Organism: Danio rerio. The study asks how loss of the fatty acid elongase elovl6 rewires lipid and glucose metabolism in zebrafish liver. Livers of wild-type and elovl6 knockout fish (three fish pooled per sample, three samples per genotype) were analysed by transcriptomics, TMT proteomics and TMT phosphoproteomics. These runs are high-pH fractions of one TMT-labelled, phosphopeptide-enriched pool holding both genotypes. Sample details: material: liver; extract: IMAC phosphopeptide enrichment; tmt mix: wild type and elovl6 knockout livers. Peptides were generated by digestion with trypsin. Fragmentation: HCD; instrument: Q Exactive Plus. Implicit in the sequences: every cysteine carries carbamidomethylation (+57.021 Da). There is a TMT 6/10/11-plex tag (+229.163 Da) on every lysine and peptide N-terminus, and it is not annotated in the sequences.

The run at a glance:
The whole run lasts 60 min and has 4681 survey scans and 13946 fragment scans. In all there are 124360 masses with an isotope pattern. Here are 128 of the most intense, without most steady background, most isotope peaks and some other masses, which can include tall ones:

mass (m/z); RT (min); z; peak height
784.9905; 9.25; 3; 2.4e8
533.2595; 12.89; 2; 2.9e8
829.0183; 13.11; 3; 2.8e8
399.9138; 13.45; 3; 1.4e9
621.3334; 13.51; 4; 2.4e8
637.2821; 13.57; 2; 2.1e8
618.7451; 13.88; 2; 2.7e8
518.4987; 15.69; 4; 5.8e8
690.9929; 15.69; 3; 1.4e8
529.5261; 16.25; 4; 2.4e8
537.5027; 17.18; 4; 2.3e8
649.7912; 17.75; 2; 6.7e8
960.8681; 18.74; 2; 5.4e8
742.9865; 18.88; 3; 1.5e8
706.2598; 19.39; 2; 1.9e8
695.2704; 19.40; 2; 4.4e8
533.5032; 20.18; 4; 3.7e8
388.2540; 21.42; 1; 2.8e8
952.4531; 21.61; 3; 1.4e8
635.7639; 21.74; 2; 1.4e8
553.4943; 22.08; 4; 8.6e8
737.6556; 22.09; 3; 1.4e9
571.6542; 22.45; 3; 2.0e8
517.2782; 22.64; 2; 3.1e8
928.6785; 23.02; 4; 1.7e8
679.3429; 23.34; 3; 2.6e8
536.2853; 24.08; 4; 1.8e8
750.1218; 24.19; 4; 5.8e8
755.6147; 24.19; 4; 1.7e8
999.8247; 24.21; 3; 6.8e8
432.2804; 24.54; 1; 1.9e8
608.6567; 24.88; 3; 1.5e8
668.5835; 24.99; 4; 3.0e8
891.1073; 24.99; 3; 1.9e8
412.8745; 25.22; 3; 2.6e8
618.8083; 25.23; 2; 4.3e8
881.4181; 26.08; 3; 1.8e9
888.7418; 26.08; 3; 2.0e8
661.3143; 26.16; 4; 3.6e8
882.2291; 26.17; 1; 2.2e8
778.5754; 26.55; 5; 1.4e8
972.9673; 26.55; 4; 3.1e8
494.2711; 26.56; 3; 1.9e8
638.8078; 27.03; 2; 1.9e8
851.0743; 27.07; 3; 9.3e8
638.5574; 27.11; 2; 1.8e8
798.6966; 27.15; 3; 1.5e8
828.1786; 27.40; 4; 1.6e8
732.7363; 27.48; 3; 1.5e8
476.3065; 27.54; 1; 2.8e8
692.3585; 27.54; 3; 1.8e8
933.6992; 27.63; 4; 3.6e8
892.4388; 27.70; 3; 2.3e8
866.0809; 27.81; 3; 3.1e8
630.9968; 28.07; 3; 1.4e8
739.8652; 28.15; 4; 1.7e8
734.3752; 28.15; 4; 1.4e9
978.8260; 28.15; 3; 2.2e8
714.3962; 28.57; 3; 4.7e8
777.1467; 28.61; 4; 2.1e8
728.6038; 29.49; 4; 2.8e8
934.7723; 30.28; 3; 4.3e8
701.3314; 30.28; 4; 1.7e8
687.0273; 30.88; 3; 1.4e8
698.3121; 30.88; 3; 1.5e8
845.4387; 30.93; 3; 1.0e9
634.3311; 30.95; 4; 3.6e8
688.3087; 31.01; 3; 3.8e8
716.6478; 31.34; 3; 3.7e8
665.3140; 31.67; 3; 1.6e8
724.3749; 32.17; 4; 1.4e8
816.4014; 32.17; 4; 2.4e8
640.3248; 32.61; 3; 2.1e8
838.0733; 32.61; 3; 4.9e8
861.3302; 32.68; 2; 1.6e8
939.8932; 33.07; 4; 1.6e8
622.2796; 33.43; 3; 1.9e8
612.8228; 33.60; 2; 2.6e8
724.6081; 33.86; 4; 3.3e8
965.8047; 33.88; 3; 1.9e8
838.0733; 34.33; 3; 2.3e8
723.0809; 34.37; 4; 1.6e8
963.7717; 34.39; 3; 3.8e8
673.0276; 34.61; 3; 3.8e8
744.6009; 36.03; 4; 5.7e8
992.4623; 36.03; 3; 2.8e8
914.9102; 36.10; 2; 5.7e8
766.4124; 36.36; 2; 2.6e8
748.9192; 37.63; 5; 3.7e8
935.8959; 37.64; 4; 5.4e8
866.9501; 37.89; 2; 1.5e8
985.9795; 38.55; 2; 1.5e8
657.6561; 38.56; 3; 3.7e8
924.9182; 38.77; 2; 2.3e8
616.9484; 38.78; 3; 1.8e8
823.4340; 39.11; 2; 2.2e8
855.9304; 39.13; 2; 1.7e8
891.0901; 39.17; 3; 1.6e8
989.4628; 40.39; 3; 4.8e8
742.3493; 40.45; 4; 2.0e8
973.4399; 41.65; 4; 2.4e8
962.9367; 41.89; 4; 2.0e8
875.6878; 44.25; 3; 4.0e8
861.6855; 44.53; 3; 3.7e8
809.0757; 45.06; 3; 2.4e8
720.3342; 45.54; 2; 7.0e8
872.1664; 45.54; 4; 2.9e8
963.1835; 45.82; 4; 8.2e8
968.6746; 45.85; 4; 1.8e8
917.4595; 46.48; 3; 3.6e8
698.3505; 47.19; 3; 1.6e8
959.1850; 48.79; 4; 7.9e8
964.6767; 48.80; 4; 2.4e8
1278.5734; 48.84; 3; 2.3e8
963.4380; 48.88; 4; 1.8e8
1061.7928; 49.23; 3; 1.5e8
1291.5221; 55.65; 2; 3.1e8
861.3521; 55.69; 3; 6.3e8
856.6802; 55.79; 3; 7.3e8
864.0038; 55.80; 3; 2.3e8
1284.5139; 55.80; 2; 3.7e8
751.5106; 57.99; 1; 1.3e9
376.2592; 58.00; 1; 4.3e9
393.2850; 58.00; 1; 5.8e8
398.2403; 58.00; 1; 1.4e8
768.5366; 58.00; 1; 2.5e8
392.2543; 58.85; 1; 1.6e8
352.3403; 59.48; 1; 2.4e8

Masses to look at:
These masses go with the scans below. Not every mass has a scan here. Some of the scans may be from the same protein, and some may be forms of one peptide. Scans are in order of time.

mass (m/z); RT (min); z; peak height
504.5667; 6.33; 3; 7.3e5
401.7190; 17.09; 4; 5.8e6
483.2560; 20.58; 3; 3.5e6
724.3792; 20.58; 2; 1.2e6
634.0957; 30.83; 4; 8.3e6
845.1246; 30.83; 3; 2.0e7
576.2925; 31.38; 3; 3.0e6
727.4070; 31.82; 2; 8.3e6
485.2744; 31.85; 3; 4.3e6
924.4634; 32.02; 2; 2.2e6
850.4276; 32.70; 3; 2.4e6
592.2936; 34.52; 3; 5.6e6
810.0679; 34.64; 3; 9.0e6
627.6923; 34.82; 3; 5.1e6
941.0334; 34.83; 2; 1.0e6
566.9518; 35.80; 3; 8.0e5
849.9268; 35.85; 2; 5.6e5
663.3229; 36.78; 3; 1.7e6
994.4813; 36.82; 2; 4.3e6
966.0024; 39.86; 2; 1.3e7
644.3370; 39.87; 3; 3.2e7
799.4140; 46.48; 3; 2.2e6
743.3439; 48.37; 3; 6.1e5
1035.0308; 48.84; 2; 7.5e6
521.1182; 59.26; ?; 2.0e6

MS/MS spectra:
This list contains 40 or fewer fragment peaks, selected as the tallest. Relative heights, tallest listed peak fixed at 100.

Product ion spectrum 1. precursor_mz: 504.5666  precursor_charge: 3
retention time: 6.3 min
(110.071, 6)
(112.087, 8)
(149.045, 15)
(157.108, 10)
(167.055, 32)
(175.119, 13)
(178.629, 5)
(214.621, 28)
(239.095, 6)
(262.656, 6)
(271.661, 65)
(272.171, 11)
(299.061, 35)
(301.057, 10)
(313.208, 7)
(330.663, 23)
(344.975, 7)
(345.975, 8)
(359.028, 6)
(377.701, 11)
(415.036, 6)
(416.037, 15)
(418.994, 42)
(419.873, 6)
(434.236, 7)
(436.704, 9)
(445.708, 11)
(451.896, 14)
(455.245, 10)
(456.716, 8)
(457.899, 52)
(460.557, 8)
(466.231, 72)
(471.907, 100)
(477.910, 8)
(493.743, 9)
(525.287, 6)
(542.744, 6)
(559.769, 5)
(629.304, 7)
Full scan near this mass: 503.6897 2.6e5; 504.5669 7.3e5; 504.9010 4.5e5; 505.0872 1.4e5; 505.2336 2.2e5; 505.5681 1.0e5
Annotation: none made
Top candidate: none found

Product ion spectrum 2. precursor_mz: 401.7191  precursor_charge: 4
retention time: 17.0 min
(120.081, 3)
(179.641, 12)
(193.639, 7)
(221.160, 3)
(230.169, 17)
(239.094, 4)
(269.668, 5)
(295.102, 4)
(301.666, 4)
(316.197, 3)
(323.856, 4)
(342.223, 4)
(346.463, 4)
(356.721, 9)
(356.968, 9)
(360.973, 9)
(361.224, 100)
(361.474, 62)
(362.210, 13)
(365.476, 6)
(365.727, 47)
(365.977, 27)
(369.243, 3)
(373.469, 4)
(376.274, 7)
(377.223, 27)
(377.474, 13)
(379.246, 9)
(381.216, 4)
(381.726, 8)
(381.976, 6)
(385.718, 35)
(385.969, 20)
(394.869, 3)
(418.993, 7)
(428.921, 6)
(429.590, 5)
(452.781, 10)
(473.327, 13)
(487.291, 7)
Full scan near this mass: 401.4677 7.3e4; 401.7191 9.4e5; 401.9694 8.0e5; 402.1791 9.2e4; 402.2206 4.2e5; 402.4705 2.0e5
Annotation: F immonium 120.081, b1++ 193.639, tag ion 230.169, b3-H3PO4++ 301.666, y1 376.274, precursor-H3PO4++++ 377.223, precursor-H3PO4++++ 13C 377.474, y4++ 379.246, precursor-CH4SO++++ 385.718, precursor-CH4SO++++ 13C 385.969, y5++ 452.781, y2 473.327, y6-H3PO4++ 487.291
Top candidate: RM[+15.9949]S[+79.9663]FQRPK 99%
From: Oxidation resistance protein 1 (oxr1a, A0A8M9PD70)

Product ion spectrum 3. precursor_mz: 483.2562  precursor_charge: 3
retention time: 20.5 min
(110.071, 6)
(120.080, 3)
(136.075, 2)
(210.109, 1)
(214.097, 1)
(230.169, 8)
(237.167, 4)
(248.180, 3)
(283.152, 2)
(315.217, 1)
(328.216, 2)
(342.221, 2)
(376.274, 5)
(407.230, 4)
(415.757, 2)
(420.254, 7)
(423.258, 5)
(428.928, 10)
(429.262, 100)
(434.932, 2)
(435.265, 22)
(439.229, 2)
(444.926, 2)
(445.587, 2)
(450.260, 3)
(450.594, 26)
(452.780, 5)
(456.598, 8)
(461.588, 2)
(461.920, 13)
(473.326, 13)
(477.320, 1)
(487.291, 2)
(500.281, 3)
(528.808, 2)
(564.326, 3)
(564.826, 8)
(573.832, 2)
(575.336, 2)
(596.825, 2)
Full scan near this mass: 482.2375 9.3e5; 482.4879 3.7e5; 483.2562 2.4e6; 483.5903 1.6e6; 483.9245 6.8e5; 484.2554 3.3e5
Against scan 2, the neutral mass is about 156.10 Da lighter. Recurring here: scan 2's y1, y2 and y5++.
Annotation: F immonium 120.080, tag ion 230.169, y2++ 237.167, y3++ 315.217, y1 376.274, b5-H3PO4++ 439.229, precursor-H3PO4+++ 450.594, y5++ 452.780, precursor-CH4SO+++ 461.920, y2 473.326, y6-H3PO4++ 487.291
Top candidate: M[+15.9949]S[+79.9663]FQRPK 99%
From: Oxidation resistance protein 1 (oxr1a, A0A8M9PD70)

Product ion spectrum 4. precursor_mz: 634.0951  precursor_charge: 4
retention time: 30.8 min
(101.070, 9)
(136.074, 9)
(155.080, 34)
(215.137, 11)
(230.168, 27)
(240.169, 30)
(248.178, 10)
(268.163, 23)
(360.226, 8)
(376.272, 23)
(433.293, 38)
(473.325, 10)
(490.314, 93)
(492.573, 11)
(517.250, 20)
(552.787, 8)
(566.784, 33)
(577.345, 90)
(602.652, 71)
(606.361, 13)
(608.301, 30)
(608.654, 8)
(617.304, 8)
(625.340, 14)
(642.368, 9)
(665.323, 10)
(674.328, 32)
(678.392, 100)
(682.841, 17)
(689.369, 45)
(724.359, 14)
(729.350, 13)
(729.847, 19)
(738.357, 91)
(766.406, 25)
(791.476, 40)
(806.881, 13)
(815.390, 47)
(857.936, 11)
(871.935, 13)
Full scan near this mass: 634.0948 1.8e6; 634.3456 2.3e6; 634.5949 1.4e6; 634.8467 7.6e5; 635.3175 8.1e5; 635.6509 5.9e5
Annotation: Q immonium 101.070, int(PG) 155.080, int(IT) 215.137, tag ion 230.168, int(PGI) 268.163, b4-H3PO4++ 360.226, y1 376.272, y2 433.293, y3 490.314, b10+++ 492.573, b6++ 517.250, b7++ 566.784, y4 577.345, b3-H3PO4 606.361, b8-H2O++ 608.301, b8++ 617.304, b9-H3PO4++ 625.340, b9-H2O++ 665.323, b9++ 674.328, y5 678.392, b10-H3PO4++ 689.369, b10-H2O++ 729.350, b10-NH3++ 729.847, b10++ 738.357, b12-H3PO4++ 766.406, y6 791.476, b12-NH3++ 806.881, b12++ 815.390, b13++ 871.935
Top candidate: RHT[+79.9663]LSEVTNQPGIITSGGK 85%; or RHTLS[+79.9663]EVTNQPGIITSGGK 15%
Same sequence; the site is what is uncertain.
From: non-specific serine/threonine protein kinase (sik2b, E7F378)

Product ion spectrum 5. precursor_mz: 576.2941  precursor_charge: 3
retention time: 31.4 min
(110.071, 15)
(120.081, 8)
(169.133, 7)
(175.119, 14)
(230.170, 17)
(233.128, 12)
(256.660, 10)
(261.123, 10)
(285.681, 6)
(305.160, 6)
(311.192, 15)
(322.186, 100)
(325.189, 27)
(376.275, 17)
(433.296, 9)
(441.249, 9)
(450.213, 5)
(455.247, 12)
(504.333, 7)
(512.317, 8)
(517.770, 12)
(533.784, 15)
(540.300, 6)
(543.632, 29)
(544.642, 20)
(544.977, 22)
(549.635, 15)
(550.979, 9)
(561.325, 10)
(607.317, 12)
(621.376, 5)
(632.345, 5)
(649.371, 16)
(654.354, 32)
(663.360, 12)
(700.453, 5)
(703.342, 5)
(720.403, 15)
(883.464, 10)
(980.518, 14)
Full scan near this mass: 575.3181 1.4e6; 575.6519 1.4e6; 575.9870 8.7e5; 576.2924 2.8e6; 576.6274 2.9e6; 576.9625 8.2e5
Annotation: H immonium 110.071, F immonium 120.081, y1 175.119, tag ion 230.170, int(PY-CO) 233.128, b3-H3PO4++ 256.660, int(PY) 261.123, y2-NH3 305.160, y2 322.186, b4-H3PO4++ 325.189, b6-H3PO4++ 455.247, b3-H3PO4 512.317, b8-H3PO4++ 540.300, precursor-H3PO4+++ 543.632, y5 607.317, b4-H3PO4 649.371, b10-H3PO4++ 654.354, b10++ 703.342, y6 720.403, y7 883.464, y8 980.518
Top candidate: RGS[+79.9663]HPYLGIDFR 99%
From: Phosphodiesterase (pde7a, E7FFK5)

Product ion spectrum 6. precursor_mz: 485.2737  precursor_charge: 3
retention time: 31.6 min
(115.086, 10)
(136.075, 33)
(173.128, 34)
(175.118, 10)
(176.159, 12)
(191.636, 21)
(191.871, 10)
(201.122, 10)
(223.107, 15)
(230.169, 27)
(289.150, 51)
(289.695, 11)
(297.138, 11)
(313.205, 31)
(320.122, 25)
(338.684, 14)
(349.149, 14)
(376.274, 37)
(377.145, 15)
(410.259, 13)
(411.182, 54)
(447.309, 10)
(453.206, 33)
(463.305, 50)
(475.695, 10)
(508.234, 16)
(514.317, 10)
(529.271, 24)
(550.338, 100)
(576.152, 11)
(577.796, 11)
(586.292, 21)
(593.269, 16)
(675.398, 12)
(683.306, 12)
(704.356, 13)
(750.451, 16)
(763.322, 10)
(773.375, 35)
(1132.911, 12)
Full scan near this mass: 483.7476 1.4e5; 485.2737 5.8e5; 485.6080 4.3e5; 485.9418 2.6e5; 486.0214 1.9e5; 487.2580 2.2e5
Annotation: tag ion 230.169, y1 376.274, b2-H3PO4 410.259, b1 411.182, y2 463.305, b2 508.234, y3 550.338, b4 704.356, y5 750.451, b5-H2O 773.375
Top candidate: T[+79.9663]PPVSISSK 99%
From: Synapse-associated protein 1 (syap1, Q7ZV98)

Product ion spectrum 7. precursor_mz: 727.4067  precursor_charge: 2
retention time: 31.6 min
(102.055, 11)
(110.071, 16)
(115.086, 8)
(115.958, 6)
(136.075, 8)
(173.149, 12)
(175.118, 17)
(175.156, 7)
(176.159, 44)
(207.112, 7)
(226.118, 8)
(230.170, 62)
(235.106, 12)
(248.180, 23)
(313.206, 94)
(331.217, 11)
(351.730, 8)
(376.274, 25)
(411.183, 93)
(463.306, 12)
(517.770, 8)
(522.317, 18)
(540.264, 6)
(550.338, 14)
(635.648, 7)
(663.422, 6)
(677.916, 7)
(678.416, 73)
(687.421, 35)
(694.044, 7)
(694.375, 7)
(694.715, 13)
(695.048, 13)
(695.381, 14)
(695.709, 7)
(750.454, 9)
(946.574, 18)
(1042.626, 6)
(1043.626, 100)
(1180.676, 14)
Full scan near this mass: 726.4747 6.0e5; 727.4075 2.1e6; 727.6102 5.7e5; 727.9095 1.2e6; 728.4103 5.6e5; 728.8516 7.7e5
Same neutral mass as scan 6, at another charge and at about the same time. Shared peaks include scan 6's b1, y1, y2, y3 and y5.
Annotation: tag ion 230.170, y1 376.274, b1 411.183, y2 463.306, y8++ 522.317, y3 550.338, y4 663.422, precursor-H3PO4++ 678.416, y5 750.454, y7 946.574, y8 1043.626
Top candidate: T[+79.9663]PPVSISSK 99%
From: Synapse-associated protein 1 (syap1, Q7ZV98)

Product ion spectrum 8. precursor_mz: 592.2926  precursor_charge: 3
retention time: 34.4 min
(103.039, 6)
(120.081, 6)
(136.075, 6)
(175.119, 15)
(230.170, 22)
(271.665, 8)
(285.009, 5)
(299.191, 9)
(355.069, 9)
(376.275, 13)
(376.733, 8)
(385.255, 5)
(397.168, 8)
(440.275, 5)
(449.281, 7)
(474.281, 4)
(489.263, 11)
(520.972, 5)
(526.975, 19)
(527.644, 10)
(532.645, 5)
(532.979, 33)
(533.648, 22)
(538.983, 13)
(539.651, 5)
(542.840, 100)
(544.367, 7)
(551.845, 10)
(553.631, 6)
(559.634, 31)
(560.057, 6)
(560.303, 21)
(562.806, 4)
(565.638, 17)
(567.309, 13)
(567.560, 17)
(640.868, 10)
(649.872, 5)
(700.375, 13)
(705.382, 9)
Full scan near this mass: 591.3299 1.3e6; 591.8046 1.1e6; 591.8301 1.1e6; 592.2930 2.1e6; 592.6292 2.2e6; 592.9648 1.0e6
Annotation: y1 175.119, tag ion 230.170, b1 397.168, y3 474.281, b5-H3PO4++ 489.263, precursor-H3PO4+++ 559.634, y9-H3PO4++ 640.868, y5 700.375
Top candidate: S[+79.9663]PKGS[+79.9663]PEWLR 40%
From: Protein angel homolog 2 (angel2, Q5RGT6), if the peptide is right

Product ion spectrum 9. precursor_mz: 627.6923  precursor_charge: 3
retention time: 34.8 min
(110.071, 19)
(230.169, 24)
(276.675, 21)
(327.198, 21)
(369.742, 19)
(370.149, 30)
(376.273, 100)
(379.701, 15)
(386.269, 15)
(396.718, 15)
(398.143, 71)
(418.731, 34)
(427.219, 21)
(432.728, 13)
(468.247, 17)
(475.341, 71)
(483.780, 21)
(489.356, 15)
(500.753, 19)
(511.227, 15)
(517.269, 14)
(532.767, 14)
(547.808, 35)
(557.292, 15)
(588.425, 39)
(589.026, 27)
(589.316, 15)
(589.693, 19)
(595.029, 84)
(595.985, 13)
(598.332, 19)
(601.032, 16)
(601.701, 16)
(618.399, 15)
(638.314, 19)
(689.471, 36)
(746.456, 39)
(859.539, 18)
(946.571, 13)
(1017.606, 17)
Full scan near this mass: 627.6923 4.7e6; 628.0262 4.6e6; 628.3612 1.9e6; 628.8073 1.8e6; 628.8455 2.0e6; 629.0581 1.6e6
Annotation: tag ion 230.169, b3-H3PO4++ 276.675, b4-H3PO4++ 327.198, y1 376.273, b1 386.269, b5++ 432.728, b6++ 468.247, y2 475.341, b7-H3PO4++ 483.780, b7++ 532.767, b8-H3PO4++ 547.808, y3 588.425, precursor-H3PO4+++ 595.029, b9-H3PO4++ 598.332, b9-H2O++ 638.314, y4 689.471, y6 946.571, y7 1017.606
Top candidate: RPS[+79.9663]TIAEQTLVK 95%
From: non-specific serine/threonine protein kinase (sik2b, E7F378)

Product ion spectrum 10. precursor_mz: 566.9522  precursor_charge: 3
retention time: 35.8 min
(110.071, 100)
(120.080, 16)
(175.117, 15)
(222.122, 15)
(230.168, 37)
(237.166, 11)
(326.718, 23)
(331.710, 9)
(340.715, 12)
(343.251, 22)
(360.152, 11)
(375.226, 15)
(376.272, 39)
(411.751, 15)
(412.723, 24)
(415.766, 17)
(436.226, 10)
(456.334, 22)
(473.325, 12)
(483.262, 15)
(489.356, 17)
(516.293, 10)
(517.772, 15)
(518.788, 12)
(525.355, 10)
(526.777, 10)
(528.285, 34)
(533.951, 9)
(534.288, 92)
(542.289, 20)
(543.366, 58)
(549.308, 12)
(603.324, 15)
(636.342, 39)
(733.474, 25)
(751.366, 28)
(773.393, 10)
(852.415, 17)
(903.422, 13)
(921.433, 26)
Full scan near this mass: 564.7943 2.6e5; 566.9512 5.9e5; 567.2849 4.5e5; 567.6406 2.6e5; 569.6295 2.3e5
Annotation: H immonium 110.071, F immonium 120.080, y1 175.117, tag ion 230.168, b4-H2O++ 331.710, b4++ 340.715, b1 343.251, b5-H3PO4++ 375.226, y3 436.226, b2 456.334, b7-H3PO4++ 483.262, b3-H2O 525.355, b8-H3PO4++ 526.777, precursor-H3PO4+++ 534.288, b3 543.366, y4 549.308, y5 636.342, y6 751.366, y7 852.415, y8-H3PO4 921.433
Top candidate: ILSHS[+79.9663]TDSLNFR 98%
From: Rho guanine nucleotide exchange factor 2 isoform X1 (arhgef2b, A0A8M9PUS2)

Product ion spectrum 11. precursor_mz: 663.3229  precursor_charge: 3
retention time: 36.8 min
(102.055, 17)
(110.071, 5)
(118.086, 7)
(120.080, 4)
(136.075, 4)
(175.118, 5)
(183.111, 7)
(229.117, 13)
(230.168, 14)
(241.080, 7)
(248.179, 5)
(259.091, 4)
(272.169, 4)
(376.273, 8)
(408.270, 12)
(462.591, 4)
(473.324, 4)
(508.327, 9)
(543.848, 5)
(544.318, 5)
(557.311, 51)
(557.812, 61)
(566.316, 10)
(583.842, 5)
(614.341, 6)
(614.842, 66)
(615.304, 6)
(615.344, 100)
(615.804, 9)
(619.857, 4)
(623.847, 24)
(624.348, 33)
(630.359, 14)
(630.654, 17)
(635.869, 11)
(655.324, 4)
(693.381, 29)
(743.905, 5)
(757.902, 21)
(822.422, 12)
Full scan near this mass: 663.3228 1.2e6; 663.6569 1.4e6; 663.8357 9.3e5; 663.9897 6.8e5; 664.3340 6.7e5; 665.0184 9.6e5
Annotation: E immonium 102.055, y1 118.086, y2-H2O 229.117, tag ion 230.168, b3++ 408.270, b5++ 508.327, b6++ 543.848, precursor-H3PO4+++ 630.654, b8-H3PO4++ 635.869, b9-H3PO4++ 693.381, b10-H3PO4++ 757.902, b11-H3PO4++ 822.422
Top candidate: KLDSLAS[+79.9663]DDEEEV 95%
From: TBC1 domain family member 2A (tbc1d2, E7F513)

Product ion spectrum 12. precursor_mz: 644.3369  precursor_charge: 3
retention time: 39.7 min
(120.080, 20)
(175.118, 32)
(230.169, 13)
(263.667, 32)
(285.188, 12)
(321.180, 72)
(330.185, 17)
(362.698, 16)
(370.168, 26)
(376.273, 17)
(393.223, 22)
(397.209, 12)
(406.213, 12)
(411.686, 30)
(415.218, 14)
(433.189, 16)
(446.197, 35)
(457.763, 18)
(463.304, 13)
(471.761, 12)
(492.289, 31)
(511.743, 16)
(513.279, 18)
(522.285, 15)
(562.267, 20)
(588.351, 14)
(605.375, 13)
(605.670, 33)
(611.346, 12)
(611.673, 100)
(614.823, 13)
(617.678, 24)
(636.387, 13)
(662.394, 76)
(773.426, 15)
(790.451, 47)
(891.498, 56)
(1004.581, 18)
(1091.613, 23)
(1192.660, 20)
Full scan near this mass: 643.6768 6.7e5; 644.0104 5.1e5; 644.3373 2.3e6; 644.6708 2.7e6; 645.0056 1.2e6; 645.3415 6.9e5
Annotation: F immonium 120.080, y1 175.118, tag ion 230.169, b3-H3PO4++ 263.667, b4-H3PO4++ 321.180, b4++ 370.168, y3 393.223, b5-H2O++ 411.686, b6-H3PO4++ 415.218, b7-H3PO4++ 471.761, y4 492.289, b7-H2O++ 511.743, b8-H3PO4++ 522.285, b8-H2O++ 562.267, y5-NH3 588.351, y5 605.375, precursor-H3PO4+++ 611.673, b10-H3PO4++ 614.823, y6 662.394, y7-NH3 773.426, y7 790.451, y8 891.498, y9 1004.581, y10 1091.613, y11 1192.660
Top candidate: RAS[+79.9663]DTSLTQGLVAFR 99%
From: non-specific serine/threonine protein kinase (sik2b, E7F378)

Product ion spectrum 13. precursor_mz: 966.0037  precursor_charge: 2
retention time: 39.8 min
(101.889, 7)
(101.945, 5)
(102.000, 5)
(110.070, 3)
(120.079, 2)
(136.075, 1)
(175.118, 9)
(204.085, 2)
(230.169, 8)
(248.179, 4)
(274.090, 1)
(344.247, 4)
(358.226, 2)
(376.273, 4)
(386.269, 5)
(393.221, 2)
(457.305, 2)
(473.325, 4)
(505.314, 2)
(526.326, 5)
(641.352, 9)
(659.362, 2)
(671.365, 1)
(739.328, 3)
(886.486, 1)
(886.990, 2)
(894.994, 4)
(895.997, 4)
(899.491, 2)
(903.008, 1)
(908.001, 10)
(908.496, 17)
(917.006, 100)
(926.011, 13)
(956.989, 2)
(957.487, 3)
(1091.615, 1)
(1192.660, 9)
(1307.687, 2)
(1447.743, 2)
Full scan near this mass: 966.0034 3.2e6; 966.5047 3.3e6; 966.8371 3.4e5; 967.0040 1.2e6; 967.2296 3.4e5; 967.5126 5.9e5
The same neutral mass as scan 12, in a different charge state and at about the same time. The peaks in common include that scan's y1, y3, y10 and y11.
Annotation: F immonium 120.079, y1 175.118, tag ion 230.169, b1 386.269, y3 393.221, b2 457.305, b3-H3PO4 526.326, b4-H3PO4 641.352, b11-H3PO4++ 671.365, b4 739.328, precursor-H3PO4++ 917.006, precursor-H2O++ 956.989, precursor-NH3++ 957.487, y10 1091.615, y11 1192.660, y12 1307.687, y14-H3PO4 1447.743
Top candidate: RAS[+79.9663]DTSLTQGLVAFR 99%
From: non-specific serine/threonine protein kinase (sik2b, E7F378)

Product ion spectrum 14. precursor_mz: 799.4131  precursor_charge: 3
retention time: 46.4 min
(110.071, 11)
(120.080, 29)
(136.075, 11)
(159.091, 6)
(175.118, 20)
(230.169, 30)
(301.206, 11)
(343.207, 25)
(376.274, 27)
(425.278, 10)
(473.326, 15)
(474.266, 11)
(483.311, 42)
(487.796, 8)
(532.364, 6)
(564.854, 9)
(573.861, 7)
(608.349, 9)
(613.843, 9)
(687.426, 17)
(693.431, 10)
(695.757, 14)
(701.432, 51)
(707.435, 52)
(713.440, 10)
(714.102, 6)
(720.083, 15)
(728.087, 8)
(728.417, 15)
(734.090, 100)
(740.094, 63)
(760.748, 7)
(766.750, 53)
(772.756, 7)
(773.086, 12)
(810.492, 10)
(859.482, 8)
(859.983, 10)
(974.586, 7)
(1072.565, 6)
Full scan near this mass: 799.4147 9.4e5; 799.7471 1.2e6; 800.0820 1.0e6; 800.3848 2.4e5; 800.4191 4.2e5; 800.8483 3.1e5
Annotation: y1 175.118, tag ion 230.169, b1 301.206, y3 343.207, b6-H3PO4++ 425.278, b6++ 474.266, b3-H3PO4 483.311, y9-H3PO4++ 487.796, y6-H3PO4 608.349, b9-H3PO4++ 613.843, precursor-H3PO4+++ 766.750, y15-H3PO4++ 859.482, y15-H3PO4++ 13C 859.983, y9-H3PO4 974.586, y9 1072.565
Top candidate: ALS[+79.9663]PLRPLS[+79.9663]PLRPVS[+79.9663]PAR 90%
From: Zinc finger protein 40 (hivep3b, A0A8M3AQU2)

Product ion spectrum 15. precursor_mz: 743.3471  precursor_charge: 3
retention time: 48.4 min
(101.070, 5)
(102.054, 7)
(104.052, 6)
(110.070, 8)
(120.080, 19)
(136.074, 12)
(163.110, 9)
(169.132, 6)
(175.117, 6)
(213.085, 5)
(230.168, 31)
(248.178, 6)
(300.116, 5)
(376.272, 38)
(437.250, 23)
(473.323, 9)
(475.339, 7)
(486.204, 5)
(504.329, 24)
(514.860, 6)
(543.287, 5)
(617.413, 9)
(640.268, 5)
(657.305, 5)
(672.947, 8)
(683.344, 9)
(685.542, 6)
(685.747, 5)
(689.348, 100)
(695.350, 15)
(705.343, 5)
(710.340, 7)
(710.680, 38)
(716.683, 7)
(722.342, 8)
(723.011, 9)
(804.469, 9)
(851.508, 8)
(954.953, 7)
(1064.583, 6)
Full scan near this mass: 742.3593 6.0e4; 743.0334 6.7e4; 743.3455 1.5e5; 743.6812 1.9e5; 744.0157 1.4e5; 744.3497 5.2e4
Annotation: none made
Top candidate: no peptide assigned

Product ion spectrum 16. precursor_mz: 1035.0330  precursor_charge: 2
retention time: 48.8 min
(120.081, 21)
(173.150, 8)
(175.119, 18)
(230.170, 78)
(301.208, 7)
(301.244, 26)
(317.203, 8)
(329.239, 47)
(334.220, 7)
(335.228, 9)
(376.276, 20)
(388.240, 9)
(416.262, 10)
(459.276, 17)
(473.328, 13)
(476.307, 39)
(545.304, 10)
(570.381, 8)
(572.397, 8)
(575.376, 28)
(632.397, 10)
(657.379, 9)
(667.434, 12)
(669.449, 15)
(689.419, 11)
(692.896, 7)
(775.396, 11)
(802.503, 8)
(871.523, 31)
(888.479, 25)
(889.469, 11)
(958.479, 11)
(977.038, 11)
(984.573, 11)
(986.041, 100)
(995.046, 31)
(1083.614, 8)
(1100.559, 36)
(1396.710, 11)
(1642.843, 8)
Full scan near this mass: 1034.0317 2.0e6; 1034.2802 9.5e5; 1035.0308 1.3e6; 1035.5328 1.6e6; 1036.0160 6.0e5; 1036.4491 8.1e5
Annotation: F immonium 120.081, y1 175.119, tag ion 230.170, a1 301.244, b1 329.239, y3 416.262, b2 476.307, y4 545.304, b3 575.376, b4 632.397, b5 689.419, y6 775.396, b6 802.503, b7-H3PO4 871.523, y7 888.479, precursor-H3PO4++ 986.041, b9-H3PO4 1083.614, y9 1100.559, y13-H3PO4 1396.710, y15-H3PO4 1642.843
Top candidate: VFVGGLS[+79.9663]PDITEEQLR 99%
From: Heterogeneous nuclear ribonucleoprotein D-like isoform X1 (hnrnpdl, A0AC58GJC7)

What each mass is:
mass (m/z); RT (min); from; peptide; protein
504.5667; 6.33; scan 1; not assigned; -
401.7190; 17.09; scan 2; RM[+15.9949]S[+79.9663]FQRPK; oxr1a
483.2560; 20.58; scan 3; M[+15.9949]S[+79.9663]FQRPK; oxr1a
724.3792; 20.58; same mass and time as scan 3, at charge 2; M[+15.9949]S[+79.9663]FQRPK; oxr1a
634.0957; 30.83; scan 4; RHT[+79.9663]LSEVTNQPGIITSGGK (site uncertain); sik2b
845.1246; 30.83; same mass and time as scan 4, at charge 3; RHT[+79.9663]LSEVTNQPGIITSGGK (site uncertain); sik2b
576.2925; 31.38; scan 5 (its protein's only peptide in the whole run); RGS[+79.9663]HPYLGIDFR; pde7a (rests on one peptide)
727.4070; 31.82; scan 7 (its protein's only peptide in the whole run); T[+79.9663]PPVSISSK; syap1 (rests on one peptide)
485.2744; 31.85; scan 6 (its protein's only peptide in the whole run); T[+79.9663]PPVSISSK; syap1 (rests on one peptide)
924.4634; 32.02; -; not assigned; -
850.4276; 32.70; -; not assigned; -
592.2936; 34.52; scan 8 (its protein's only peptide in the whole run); S[+79.9663]PKGS[+79.9663]PEWLR (only a guess); angel2, if the peptide is right (rests on one peptide)
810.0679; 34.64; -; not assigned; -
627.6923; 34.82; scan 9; RPS[+79.9663]TIAEQTLVK; sik2b
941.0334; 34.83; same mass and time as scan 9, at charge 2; RPS[+79.9663]TIAEQTLVK; sik2b
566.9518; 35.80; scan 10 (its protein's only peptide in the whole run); ILSHS[+79.9663]TDSLNFR; arhgef2b (rests on one peptide)
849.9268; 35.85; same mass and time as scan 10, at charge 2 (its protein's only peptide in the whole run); ILSHS[+79.9663]TDSLNFR; arhgef2b (rests on one peptide)
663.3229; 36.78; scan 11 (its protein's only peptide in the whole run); KLDSLAS[+79.9663]DDEEEV; tbc1d2 (rests on one peptide)
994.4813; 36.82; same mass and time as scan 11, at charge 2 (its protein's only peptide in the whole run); KLDSLAS[+79.9663]DDEEEV; tbc1d2 (rests on one peptide)
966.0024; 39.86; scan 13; RAS[+79.9663]DTSLTQGLVAFR; sik2b
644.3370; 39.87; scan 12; RAS[+79.9663]DTSLTQGLVAFR; sik2b
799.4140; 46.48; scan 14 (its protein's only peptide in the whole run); ALS[+79.9663]PLRPLS[+79.9663]PLRPVS[+79.9663]PAR; hivep3b (rests on one peptide)
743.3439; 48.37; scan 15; not assigned; -
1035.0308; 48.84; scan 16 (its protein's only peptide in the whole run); VFVGGLS[+79.9663]PDITEEQLR; hnrnpdl (rests on one peptide)
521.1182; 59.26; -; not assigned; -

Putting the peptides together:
- Scans 2 and 3: 2 peptides of Oxidation resistance protein 1 (oxr1a, A0A8M9PD70). These scans cover residues 88-95 of its 804 residues.
- Scans 4, 9, 12 and 13: 3 peptides of non-specific serine/threonine protein kinase (sik2b, E7F378). These scans cover residues 358-369, 484-502 and 587-601 of its 896 residues.